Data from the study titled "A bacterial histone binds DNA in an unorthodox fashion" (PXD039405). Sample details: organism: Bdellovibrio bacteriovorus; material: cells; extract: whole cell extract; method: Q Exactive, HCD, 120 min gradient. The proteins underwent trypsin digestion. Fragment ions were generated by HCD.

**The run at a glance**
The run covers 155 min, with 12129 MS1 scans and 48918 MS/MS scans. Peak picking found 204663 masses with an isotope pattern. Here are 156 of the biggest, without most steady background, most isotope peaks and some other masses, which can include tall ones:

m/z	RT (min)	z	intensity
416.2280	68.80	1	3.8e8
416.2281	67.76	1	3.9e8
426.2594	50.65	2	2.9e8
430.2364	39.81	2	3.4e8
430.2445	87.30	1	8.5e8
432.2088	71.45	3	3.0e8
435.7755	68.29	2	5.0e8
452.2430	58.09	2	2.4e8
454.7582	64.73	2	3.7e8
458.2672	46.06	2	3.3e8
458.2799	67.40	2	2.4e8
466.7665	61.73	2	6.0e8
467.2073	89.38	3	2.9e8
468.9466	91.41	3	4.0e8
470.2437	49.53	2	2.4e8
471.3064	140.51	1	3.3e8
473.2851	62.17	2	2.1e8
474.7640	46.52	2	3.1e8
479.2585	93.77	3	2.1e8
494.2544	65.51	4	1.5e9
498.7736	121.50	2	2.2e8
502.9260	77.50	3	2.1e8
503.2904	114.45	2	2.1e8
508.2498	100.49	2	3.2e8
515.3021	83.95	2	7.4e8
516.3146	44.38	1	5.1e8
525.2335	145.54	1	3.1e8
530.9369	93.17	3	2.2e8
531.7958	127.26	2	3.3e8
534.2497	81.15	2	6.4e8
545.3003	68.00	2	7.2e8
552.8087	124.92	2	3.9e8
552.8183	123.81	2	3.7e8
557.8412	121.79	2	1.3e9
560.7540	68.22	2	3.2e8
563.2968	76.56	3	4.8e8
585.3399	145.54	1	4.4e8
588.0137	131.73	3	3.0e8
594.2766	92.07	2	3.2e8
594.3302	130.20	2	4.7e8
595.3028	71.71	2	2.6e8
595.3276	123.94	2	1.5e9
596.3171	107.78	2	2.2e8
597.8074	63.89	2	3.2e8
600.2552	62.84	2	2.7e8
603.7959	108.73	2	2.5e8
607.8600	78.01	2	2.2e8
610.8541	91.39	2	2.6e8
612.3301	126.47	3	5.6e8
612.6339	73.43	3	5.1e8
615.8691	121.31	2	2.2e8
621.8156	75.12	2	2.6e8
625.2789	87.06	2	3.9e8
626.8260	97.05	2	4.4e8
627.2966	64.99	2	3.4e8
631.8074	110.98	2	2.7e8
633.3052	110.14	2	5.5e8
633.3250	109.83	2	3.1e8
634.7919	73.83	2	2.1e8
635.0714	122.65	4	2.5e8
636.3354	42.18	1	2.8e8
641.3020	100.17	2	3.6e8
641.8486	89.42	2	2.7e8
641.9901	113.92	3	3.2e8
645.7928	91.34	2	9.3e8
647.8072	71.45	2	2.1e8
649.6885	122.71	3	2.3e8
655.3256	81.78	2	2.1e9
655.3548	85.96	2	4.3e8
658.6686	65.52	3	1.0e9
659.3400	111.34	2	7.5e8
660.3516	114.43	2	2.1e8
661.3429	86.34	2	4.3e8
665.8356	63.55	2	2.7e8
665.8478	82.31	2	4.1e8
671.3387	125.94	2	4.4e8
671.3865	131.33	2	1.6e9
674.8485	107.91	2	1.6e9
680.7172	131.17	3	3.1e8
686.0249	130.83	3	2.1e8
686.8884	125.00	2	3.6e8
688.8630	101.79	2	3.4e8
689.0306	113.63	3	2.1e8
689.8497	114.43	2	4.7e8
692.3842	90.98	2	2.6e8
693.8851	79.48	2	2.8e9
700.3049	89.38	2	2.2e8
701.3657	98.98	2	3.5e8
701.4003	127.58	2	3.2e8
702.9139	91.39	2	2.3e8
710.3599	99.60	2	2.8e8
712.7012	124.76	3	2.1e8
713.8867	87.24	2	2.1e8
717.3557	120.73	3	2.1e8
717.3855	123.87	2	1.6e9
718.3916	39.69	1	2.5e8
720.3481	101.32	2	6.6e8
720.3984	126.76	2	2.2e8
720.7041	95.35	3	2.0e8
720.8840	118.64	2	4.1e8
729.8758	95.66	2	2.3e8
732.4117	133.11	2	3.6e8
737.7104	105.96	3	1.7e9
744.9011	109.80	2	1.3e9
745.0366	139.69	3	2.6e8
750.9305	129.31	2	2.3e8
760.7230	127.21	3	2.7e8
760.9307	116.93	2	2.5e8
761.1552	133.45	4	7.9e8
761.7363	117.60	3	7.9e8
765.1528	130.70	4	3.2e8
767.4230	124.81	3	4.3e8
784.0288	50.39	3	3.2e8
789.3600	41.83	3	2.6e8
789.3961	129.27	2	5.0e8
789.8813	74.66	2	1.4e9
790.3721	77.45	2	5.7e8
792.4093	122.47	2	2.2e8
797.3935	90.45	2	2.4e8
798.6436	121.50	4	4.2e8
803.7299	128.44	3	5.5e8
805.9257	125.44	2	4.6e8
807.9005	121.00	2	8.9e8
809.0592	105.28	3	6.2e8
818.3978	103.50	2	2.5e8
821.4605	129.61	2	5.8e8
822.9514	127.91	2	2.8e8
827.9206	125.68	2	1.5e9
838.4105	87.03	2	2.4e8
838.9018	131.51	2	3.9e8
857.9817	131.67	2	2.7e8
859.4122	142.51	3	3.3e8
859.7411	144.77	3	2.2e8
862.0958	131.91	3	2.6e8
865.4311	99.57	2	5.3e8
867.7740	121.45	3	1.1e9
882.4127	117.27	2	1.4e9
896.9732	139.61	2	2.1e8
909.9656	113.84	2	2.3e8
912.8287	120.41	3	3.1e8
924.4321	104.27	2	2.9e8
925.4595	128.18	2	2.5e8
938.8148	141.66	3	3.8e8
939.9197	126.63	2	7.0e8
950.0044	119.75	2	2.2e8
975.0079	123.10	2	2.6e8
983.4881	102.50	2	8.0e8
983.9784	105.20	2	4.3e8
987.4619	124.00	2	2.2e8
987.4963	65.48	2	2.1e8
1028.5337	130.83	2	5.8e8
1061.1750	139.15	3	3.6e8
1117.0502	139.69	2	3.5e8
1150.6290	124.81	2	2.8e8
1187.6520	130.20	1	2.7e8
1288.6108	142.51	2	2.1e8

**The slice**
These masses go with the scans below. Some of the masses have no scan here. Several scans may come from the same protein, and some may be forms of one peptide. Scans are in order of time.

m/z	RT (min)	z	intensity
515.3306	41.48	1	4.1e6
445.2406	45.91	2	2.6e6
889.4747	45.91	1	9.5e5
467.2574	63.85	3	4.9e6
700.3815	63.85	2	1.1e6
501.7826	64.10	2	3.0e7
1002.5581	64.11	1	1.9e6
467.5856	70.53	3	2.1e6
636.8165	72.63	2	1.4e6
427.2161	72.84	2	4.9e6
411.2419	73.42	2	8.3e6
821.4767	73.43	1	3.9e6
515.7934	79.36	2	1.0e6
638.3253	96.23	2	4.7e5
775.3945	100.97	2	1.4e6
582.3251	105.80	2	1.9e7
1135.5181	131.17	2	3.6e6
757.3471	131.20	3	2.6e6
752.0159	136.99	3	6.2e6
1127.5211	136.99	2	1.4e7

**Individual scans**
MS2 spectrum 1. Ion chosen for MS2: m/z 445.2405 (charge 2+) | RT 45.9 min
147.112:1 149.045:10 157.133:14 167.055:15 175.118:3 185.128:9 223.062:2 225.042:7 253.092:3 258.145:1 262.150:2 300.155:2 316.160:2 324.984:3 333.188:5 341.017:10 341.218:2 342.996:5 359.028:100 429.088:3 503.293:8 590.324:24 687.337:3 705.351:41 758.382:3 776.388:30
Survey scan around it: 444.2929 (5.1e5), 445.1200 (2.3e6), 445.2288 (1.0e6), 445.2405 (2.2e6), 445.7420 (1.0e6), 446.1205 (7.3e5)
Fragment assignments: 175.118 y(1) +R; 262.150 y(2) +S; 333.188 y(3) +A; 503.293 y(5) +GL; 590.324 y(6) +S; 705.351 y(7) +D; 776.388 y(8) +A; 185.128 b(2) +IA; 300.155 b(3) +D; 316.160 y(3)-NH3; 687.337 y(7)-H2O; 758.382 y(8)-H2O; 157.133 a(2); 258.145 internal-SGL
Match: IADSGLASR 99%
Protein: Pseudouridylate synthase (B9G79_03090, A0A1Z3N574)

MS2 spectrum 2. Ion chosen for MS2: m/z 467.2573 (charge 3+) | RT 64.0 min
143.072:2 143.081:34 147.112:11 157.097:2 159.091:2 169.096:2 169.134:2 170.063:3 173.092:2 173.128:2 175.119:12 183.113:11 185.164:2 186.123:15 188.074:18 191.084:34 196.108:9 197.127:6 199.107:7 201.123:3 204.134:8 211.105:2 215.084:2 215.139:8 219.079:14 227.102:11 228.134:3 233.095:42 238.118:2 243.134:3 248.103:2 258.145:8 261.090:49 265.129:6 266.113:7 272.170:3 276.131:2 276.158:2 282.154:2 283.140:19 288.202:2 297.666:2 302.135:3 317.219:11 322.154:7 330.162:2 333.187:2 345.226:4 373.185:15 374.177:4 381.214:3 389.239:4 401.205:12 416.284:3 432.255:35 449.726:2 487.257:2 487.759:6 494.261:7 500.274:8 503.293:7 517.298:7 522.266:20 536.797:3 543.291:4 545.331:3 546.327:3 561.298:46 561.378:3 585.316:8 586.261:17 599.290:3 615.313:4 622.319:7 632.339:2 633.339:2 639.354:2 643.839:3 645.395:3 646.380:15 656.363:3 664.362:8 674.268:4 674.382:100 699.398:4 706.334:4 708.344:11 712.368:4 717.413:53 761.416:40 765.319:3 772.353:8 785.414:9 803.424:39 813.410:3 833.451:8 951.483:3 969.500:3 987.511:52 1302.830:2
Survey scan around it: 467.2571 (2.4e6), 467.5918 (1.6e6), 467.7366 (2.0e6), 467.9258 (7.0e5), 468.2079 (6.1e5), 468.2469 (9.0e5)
Fragment assignments: 147.112 y(1) +K; 276.158 y(2) +E; 389.239 y(3) +L; 517.298 y(4) +Q; 664.362 y(5) +F; 761.416 y(6) +P; 381.214 y(6)++; 987.511 y(8) +PE; 494.261 y(8)++; 643.839 y(11)++ +NGK; 228.134 b(2) +LN; 639.354 b(6); 258.145 y(2)-H2O; 500.274 y(4)-NH3; 969.500 y(8)-H2O; 211.105 b(2)-NH3; 622.319 b(6)-NH3
Match: LNGKPEPFQLEK 99%
Protein: Pseudouridylate synthase (B9G79_03090, A0A1Z3N574)
Likely also present: MELESAVR, 2+, precursor 467.74. Ions: 175.119 y(1); 261.090 b(2); 345.226 y(3); 432.255 y(4); 561.298 y(5); 674.382 y(6); 803.424 y(7)

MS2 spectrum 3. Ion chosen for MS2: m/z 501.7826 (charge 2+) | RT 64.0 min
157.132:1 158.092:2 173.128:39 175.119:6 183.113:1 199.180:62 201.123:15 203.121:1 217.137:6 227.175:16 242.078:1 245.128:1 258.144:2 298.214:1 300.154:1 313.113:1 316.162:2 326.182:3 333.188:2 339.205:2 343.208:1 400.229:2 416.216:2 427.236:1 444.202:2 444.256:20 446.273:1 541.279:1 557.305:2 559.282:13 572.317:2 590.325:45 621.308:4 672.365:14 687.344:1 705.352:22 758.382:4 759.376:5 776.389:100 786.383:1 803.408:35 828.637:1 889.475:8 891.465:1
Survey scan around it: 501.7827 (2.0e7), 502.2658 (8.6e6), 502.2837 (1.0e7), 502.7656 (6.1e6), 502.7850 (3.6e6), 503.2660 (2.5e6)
Against scan 1, this peptide measures about 113.08 Da heavier. The peaks in common include scan 1's y(1), y(3), y(6), y(7) and y(8). Moved by the same mass: scan 1's b(2) to 298.214 (b(3) here).
Fragment assignments: 175.119 y(1) +R; 333.188 y(3) +AS; 446.273 y(4) +L; 590.325 y(6) +SG; 705.352 y(7) +D; 776.389 y(8) +A; 889.475 y(9) +I; 227.175 b(2) +LI; 298.214 b(3) +A; 158.092 y(1)-NH3; 316.162 y(3)-NH3; 572.317 y(6)-H2O; 687.344 y(7)-H2O; 758.382 y(8)-H2O; 199.180 a(2); 258.144 internal-SGL; 300.154 internal-IAD
Match: LIADSGLASR 99%
Protein: Pseudouridylate synthase (B9G79_03090, A0A1Z3N574)
Likely also present: TVMLDTPAR, 2+, precursor 502.27. Ions: 201.123 b(2); 343.208 y(3); 444.256 y(4); 559.282 y(5); 672.365 y(6); 803.408 y(7)

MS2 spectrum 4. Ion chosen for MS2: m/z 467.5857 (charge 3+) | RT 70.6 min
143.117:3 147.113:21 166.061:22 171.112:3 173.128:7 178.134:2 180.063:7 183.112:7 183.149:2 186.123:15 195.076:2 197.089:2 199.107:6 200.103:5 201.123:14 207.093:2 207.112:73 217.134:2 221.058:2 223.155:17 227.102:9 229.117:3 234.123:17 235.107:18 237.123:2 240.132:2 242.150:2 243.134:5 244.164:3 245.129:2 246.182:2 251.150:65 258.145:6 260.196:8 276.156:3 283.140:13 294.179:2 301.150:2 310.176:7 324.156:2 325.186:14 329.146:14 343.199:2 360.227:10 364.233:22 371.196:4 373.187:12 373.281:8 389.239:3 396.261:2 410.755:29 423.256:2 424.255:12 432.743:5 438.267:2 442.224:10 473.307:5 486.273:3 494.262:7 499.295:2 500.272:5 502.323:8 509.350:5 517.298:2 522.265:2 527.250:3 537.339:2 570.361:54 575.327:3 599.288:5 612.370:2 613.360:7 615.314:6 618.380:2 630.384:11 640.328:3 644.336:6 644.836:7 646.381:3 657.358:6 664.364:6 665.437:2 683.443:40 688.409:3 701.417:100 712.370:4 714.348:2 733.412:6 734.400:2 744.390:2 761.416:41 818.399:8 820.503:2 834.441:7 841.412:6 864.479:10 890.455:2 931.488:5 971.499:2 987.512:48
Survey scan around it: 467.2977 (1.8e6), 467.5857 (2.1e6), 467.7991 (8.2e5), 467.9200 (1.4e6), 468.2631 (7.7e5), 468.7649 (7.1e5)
Against scan 2, this peptide measures about 0.99 Da heavier. The peaks in common include that scan's y(1), y(2), y(3), y(4), y(5), y(6), y(8) and y(8)++. Shifted by that mass, divided by the ion's charge: that scan's b(2) to 229.117, b(6) to 640.328, y(11)++ to 644.336.
Fragment assignments: 147.113 y(1) +K; 276.156 y(2) +E; 389.239 y(3) +L; 517.298 y(4) +Q; 664.364 y(5) +F; 761.416 y(6) +P; 890.455 y(7) +E; 987.512 y(8) +P; 494.262 y(8)++; 644.336 y(11)++ +N(deam)GK; 229.117 b(2) +LN(deam); 640.328 b(6); 500.272 y(4)-NH3; 744.390 y(6)-NH3; 199.107 b(4)-NH3++; 201.123 a(2); 258.145 a(3); 644.836 y(11)++ 13C
Match: LN(deam)GKPEPFQLEK 98%
Protein: Pseudouridylate synthase (B9G79_03090, A0A1Z3N574)

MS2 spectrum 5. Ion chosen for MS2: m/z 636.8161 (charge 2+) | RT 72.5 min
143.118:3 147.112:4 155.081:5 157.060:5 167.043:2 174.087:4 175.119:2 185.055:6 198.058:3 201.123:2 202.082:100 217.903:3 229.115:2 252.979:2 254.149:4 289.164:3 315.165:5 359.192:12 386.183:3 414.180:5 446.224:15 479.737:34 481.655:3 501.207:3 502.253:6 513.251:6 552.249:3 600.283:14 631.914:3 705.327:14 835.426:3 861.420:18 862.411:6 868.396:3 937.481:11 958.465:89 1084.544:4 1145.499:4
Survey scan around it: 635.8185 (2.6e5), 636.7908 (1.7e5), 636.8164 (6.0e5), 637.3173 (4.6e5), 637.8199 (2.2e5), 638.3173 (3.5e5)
Fragment assignments: 147.112 y(1) +K; 359.192 y(3) +PD; 446.224 y(4) +S; 705.327 y(6) +C(cam)V; 861.420 y(8) +GV; 958.465 y(9) +P; 479.737 y(9)++; 202.082 b(2) +SN; 315.165 b(3) +I; 185.055 b(2)-NH3; 174.087 a(2); 155.081 internal-PG; 254.149 internal-PGV; 414.180 internal-PGVC(cam); 513.251 internal-PGVC(cam)V; 600.283 internal-PGVC(cam)VS
Match: SNIPGVC(cam)VSPDK 99%
Protein: Lactoylglutathione lyase (gloA, Q6MJD2)

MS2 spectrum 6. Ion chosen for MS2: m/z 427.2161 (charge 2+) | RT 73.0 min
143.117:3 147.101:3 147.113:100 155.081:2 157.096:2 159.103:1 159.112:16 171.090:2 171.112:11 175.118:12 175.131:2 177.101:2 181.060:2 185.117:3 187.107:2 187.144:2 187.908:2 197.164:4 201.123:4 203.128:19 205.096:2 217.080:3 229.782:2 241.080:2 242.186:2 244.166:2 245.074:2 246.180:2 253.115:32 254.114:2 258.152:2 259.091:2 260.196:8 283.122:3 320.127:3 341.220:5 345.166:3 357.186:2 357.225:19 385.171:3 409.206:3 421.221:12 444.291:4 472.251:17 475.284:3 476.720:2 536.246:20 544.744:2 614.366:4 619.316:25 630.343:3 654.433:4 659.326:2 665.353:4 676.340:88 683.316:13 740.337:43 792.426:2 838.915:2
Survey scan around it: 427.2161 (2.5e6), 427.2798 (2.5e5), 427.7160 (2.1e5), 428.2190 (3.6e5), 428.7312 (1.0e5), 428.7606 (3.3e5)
Fragment assignments: 175.118 y(1) +R; 421.221 y(3) +VM(ox); 536.246 y(4) +D; 683.316 y(5) +F; 740.337 y(6) +G; 171.112 b(2) +IG; 357.225 y(3)-CH4SO; 472.251 y(4)-CH4SO; 619.316 y(5)-CH4SO; 676.340 y(6)-CH4SO; 143.117 a(2)
Match: IGFDVM(ox)R 99%
Protein: Pseudouridylate synthase (B9G79_03090, A0A1Z3N574)

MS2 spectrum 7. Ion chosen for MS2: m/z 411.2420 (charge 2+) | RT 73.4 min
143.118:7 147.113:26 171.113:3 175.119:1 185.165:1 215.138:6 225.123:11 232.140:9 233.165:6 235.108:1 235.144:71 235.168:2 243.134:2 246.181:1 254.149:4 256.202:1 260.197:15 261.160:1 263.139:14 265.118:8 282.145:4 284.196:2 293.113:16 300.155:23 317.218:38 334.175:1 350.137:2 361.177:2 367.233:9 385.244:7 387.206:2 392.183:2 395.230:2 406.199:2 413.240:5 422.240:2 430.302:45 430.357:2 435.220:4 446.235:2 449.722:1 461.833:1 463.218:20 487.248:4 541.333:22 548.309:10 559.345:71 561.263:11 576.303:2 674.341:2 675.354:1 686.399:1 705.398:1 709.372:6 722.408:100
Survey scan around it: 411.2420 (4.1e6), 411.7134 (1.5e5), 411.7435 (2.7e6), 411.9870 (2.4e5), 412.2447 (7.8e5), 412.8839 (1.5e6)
Fragment assignments: 147.113 y(1) +K; 260.197 y(2) +I; 317.218 y(3) +G; 430.302 y(4) +L; 559.345 y(5) +E; 722.408 y(6) +Y; 263.139 b(2) +VY; 392.183 b(3) +E; 541.333 y(5)-H2O; 235.144 a(2); 143.118 internal-LG-CO; 171.113 internal-LG; 215.138 internal-EL-CO; 225.123 internal-EL-H2O; 243.134 internal-EL; 265.118 internal-YE-CO; 282.145 internal-ELG-H2O; 284.196 internal-LGI; 293.113 internal-YE; 300.155 internal-ELG; 406.199 internal-YEL; 413.240 internal-ELGI; 463.218 internal-YELG
Match: VYELGIK 99%
Protein: Pseudouridylate synthase (B9G79_03090, A0A1Z3N574)

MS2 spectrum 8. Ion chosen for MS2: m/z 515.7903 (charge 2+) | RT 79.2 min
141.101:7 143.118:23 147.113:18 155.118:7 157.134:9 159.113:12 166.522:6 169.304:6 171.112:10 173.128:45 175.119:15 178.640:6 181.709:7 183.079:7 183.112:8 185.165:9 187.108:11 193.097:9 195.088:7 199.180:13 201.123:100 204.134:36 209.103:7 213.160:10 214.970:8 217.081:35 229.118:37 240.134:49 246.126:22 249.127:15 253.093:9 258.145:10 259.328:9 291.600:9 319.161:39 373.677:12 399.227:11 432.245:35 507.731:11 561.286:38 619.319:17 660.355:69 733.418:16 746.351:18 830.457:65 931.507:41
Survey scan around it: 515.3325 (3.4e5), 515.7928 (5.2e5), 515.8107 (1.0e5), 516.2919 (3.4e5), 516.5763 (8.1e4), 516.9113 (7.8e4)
Fragment assignments: none
Match: no peptide assigned

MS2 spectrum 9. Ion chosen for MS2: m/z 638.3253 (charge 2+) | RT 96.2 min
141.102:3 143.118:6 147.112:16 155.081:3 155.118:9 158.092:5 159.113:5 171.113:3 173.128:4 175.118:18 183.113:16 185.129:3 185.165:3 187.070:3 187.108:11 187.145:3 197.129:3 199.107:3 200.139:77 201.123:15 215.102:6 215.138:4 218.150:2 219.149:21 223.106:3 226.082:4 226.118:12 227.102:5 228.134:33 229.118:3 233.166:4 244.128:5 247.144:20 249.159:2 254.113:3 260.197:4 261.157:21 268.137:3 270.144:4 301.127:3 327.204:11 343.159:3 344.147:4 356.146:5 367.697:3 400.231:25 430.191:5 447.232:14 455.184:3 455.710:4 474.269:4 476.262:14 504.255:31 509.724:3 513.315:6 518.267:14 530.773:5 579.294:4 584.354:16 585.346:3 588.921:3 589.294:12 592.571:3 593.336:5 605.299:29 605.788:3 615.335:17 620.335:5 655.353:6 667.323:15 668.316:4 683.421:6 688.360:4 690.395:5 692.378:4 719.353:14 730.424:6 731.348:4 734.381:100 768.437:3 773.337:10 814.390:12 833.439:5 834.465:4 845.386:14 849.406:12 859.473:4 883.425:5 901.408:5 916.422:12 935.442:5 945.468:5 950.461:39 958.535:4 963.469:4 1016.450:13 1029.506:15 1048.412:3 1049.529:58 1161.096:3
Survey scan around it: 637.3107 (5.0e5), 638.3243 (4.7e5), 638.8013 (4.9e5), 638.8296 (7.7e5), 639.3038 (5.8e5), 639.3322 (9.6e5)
Fragment assignments: 147.112 y(1) +K; 260.197 y(2) +I; 615.335 y(5) +PEE; 845.386 y(7) +DD; 916.422 y(8) +A; 1029.506 y(9) +L; 247.144 b(2) +VF; 1016.450 b(9); 219.149 a(2)
Match: VFLADDPEEIK 90%
Protein: Pseudouridylate synthase (B9G79_03090, A0A1Z3N574)

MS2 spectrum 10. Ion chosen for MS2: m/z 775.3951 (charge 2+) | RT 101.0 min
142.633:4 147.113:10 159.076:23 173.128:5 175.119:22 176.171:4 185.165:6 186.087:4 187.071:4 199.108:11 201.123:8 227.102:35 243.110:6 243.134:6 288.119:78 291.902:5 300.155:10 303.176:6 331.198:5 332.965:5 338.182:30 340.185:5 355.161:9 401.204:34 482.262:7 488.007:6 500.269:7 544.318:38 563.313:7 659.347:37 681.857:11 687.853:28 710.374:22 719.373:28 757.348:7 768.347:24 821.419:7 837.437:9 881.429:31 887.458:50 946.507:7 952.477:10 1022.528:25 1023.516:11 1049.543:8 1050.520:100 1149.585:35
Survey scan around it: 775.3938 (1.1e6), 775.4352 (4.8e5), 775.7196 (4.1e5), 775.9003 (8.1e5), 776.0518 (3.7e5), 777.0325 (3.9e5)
Fragment assignments: 175.119 y(1) +R; 303.176 y(2) +Q; 544.318 y(5) +AAV; 659.347 y(6) +D; 887.458 y(8) +LN(deam); 1050.520 y(9) +Y; 1149.585 y(10) +V; 159.076 b(2) +TG; 288.119 b(3) +E; 401.204 b(4) +L; 500.269 b(5) +V; 757.348 y(7)-NH3; 687.853 y(12)-NH3++; 482.262 b(5)-H2O; 187.071 internal-GE; 243.134 internal-EL; 300.155 internal-GEL
Match: TGELVYLN(deam)DAAVQR 99%
Protein: Pseudouridylate synthase (B9G79_03090, A0A1Z3N574)

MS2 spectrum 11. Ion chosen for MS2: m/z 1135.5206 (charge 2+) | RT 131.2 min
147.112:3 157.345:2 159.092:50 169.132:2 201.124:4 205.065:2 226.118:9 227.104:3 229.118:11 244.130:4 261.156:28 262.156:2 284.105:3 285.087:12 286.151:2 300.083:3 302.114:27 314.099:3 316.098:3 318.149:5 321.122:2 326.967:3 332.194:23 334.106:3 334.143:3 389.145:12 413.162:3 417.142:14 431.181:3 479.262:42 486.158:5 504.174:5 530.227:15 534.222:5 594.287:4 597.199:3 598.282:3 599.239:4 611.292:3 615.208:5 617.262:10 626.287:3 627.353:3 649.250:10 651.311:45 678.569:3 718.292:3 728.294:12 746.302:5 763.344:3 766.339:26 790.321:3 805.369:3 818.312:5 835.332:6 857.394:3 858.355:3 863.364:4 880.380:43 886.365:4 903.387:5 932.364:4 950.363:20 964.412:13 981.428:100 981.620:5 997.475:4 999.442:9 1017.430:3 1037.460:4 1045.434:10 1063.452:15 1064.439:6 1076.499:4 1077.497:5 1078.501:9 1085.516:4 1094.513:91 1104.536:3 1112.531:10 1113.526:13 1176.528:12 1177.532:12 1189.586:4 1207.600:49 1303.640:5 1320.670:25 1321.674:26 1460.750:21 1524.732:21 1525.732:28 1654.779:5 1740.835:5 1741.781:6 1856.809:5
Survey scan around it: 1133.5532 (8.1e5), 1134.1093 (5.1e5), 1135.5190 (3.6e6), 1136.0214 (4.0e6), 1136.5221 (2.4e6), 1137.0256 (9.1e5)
Fragment assignments: 147.112 y(1) +K; 261.156 y(2) +N; 332.194 y(3) +A; 479.262 y(4) +F; 594.287 y(5) +D; 651.311 y(6) +G; 766.339 y(7) +D; 880.380 y(8) +N; 981.428 y(9) +T; 1094.513 y(10) +L; 1207.600 y(11) +L; 1320.670 y(12) +L; 1524.732 y(14) +GM(ox); 1740.835 y(16) +SE; 229.118 b(2) +LD; 530.227 b(4) +WD; 617.262 b(5) +S; 746.302 b(6) +E; 950.363 b(8) +GM(ox); 1063.452 b(9) +L; 1176.528 b(10) +L; 244.130 y(2)-NH3; 863.364 y(8)-NH3; 964.412 y(9)-NH3; 1076.499 y(10)-H2O; 1077.497 y(10)-NH3; 1189.586 y(11)-H2O; 1303.640 y(12)-NH3; 1460.750 y(14)-CH4SO; 599.239 b(5)-H2O; 728.294 b(6)-H2O; 886.365 b(8)-CH4SO; 999.442 b(9)-CH4SO; 1045.434 b(9)-H2O; 1112.531 b(10)-CH4SO; 201.124 a(2); 205.065 internal-GM(ox); 302.114 internal-DW; 316.098 internal-EGM(ox)-H2O; 318.149 internal-GM(ox)L; 334.106 internal-EGM(ox); 334.143 internal-DFA; 389.145 internal-WDS; 417.142 internal-DWD; 504.174 internal-DWDS; 159.092 W immonium; 1113.526 b(10)-CH4SO 13C; 1177.532 b(10) 13C; 1321.674 y(12) 13C; 1525.732 y(14) 13C
Match: LDWDSEGM(ox)LLLTNDGDFANK 85% or LDWDSEGM(ox)LILTNDGDFANK 10%
Protein: Pseudouridylate synthase (B9G79_03090, A0A1Z3N574)

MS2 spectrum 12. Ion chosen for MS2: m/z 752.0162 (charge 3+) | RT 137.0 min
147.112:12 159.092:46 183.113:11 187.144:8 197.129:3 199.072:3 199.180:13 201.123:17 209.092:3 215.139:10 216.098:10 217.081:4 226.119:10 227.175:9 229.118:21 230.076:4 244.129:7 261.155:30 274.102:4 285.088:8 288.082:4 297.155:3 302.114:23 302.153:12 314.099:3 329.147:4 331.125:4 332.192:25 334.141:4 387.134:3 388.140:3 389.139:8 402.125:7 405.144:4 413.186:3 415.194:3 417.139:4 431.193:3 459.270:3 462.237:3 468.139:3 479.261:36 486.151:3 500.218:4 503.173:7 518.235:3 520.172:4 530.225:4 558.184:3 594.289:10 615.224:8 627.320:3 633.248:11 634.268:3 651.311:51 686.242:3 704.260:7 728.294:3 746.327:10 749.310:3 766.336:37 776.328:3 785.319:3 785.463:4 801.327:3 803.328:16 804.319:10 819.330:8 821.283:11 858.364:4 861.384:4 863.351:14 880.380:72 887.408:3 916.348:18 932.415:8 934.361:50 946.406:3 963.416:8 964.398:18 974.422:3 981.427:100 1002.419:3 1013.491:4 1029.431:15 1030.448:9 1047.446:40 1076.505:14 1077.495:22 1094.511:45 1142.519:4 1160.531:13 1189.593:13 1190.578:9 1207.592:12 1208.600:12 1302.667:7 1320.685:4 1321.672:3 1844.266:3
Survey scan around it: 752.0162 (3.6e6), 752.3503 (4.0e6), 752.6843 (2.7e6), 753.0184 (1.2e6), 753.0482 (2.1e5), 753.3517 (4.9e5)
Against scan 11, the neutral mass is about 16.00 Da lighter. Recurring here: scan 11's y(5), y(6), y(7), y(8), y(9), y(10), y(11) and y(12). Moved by the same mass: scan 11's b(8) to 934.361, b(9) to 1047.446, b(10) to 1160.531.
Fragment assignments: 147.112 y(1) +K; 261.155 y(2) +N; 332.192 y(3) +A; 479.261 y(4) +F; 594.289 y(5) +D; 651.311 y(6) +G; 766.336 y(7) +D; 880.380 y(8) +N; 981.427 y(9) +T; 1094.511 y(10) +L; 1207.592 y(11) +L; 1320.685 y(12) +L; 229.118 b(2) +LD; 415.194 b(3) +W; 530.225 b(4) +D; 803.328 b(7) +SEG; 934.361 b(8) +M; 1047.446 b(9) +L; 1160.531 b(10) +L; 244.129 y(2)-NH3; 462.237 y(4)-NH3; 749.310 y(7)-NH3; 863.351 y(8)-NH3; 963.416 y(9)-H2O; 964.398 y(9)-NH3; 1076.505 y(10)-H2O; 1189.593 y(11)-H2O; 1190.578 y(11)-NH3; 1302.667 y(12)-H2O; 728.294 b(6)-H2O; 916.348 b(8)-H2O; 1029.431 b(9)-H2O; 1142.519 b(10)-H2O; 201.123 a(2); 187.144 internal-LT-CO; 197.129 internal-LT-H2O; 199.072 internal-SE-H2O; 199.180 internal-LL-CO; 215.139 internal-LT; 216.098 internal-TN; 217.081 internal-SE; 227.175 internal-LL; 230.076 internal-ND; 274.102 internal-SEG; 288.082 internal-DGD; 302.114 internal-DW; 302.153 internal-GML; 331.125 internal-TND; 334.141 internal-DFA; 402.125 internal-NDGD; 405.144 internal-SEGM; 417.139 internal-DWD; 431.193 internal-EGML; 159.092 W immonium; 1208.600 y(11) 13C
Match: LDWDSEGMLLLTNDGDFANK 85% or LDWDSEGMLILTNDGDFANK 10%
Protein: Pseudouridylate synthase (B9G79_03090, A0A1Z3N574)

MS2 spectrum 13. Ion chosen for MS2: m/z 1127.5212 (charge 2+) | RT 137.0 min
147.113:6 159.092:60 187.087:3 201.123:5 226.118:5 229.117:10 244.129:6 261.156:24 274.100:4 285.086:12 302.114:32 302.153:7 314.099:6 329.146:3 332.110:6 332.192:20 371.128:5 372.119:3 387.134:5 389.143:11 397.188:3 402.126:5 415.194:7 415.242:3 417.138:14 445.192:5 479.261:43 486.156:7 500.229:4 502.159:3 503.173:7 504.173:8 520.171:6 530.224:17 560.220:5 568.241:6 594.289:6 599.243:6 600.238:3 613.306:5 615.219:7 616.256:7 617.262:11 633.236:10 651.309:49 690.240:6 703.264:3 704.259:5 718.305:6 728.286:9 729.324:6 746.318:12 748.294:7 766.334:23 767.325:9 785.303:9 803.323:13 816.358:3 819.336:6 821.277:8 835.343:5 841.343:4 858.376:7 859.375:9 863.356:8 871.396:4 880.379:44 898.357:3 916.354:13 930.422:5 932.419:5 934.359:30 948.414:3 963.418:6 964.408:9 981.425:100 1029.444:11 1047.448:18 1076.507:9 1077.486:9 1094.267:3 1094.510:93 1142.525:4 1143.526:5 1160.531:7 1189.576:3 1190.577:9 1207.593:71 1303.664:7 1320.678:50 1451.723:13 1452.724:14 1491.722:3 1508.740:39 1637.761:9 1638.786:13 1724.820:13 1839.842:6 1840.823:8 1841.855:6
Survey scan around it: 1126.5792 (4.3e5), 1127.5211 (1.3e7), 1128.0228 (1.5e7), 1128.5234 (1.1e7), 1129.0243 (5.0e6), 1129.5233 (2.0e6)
Same neutral mass as scan 12, at another charge and at about the same time. The peaks in common include that scan's y(5), y(6), y(7), y(8), y(9), y(10), y(11) and y(12).
Fragment assignments: 147.113 y(1) +K; 261.156 y(2) +N; 332.192 y(3) +A; 479.261 y(4) +F; 594.289 y(5) +D; 651.309 y(6) +G; 766.334 y(7) +D; 880.379 y(8) +N; 981.425 y(9) +T; 1094.510 y(10) +L; 1207.593 y(11) +L; 1320.678 y(12) +L; 1451.723 y(13) +M; 1508.740 y(14) +G; 1724.820 y(16) +SE; 1839.842 y(17) +D; 229.117 b(2) +LD; 415.194 b(3) +W; 530.224 b(4) +D; 617.262 b(5) +S; 803.323 b(7) +EG; 934.359 b(8) +M; 1047.448 b(9) +L; 1160.531 b(10) +L; 244.129 y(2)-NH3; 863.356 y(8)-NH3; 963.418 y(9)-H2O; 964.408 y(9)-NH3; 1076.507 y(10)-H2O; 1077.486 y(10)-NH3; 1189.576 y(11)-H2O; 1190.577 y(11)-NH3; 1491.722 y(14)-NH3; 397.188 b(3)-H2O; 599.243 b(5)-H2O; 728.286 b(6)-H2O; 785.303 b(7)-H2O; 916.354 b(8)-H2O; 1142.525 b(10)-H2O; 201.123 a(2); 274.100 internal-SEG; 302.114 internal-DW; 302.153 internal-GML; 314.099 internal-DSE-H2O; 332.110 internal-DSE; 389.143 internal-WDS; 402.126 internal-NDGD; 417.138 internal-DWD; 504.173 internal-DWDS; 159.092 W immonium; 1143.526 b(10)-H2O 13C; 1452.724 y(13) 13C
Match: LDWDSEGMLLLTNDGDFANK 85% or LDWDSEGMLILTNDGDFANK 10%
Protein: Pseudouridylate synthase (B9G79_03090, A0A1Z3N574)

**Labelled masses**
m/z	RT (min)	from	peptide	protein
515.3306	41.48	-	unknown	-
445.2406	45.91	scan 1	IADSGLASR	Pseudouridylate synthase (A0A1Z3N574)
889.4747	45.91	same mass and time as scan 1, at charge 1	IADSGLASR	Pseudouridylate synthase (A0A1Z3N574)
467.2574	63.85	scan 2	LNGKPEPFQLEK	Pseudouridylate synthase (A0A1Z3N574)
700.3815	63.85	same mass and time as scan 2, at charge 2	LNGKPEPFQLEK	Pseudouridylate synthase (A0A1Z3N574)
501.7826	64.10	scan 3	LIADSGLASR	Pseudouridylate synthase (A0A1Z3N574)
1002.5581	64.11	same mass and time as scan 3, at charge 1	LIADSGLASR	Pseudouridylate synthase (A0A1Z3N574)
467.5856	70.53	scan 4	LN(deam)GKPEPFQLEK	Pseudouridylate synthase (A0A1Z3N574)
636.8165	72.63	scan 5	SNIPGVC(cam)VSPDK	gloA
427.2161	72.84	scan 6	IGFDVM(ox)R	Pseudouridylate synthase (A0A1Z3N574)
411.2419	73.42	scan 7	VYELGIK	Pseudouridylate synthase (A0A1Z3N574)
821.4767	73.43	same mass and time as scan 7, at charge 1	VYELGIK	Pseudouridylate synthase (A0A1Z3N574)
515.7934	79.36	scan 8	unknown	-
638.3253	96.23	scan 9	VFLADDPEEIK	Pseudouridylate synthase (A0A1Z3N574)
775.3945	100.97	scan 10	TGELVYLN(deam)DAAVQR	Pseudouridylate synthase (A0A1Z3N574)
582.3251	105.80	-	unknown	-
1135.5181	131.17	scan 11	LDWDSEGM(ox)LLLTNDGDFANK	Pseudouridylate synthase (A0A1Z3N574)
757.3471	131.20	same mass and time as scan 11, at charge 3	LDWDSEGM(ox)LLLTNDGDFANK	Pseudouridylate synthase (A0A1Z3N574)
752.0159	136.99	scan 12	LDWDSEGMLLLTNDGDFANK	Pseudouridylate synthase (A0A1Z3N574)
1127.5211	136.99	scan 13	LDWDSEGMLLLTNDGDFANK	Pseudouridylate synthase (A0A1Z3N574)

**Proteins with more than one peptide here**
- Scans 1, 2, 3, 4, 6, 7, 9, 10, 11, 12 and 13: 8 peptides of Pseudouridylate synthase (B9G79_03090, A0A1Z3N574). These scans cover residues 15-24, 43-49, 112-131, 147-158, 211-217 and 233-257 of its 294 residues.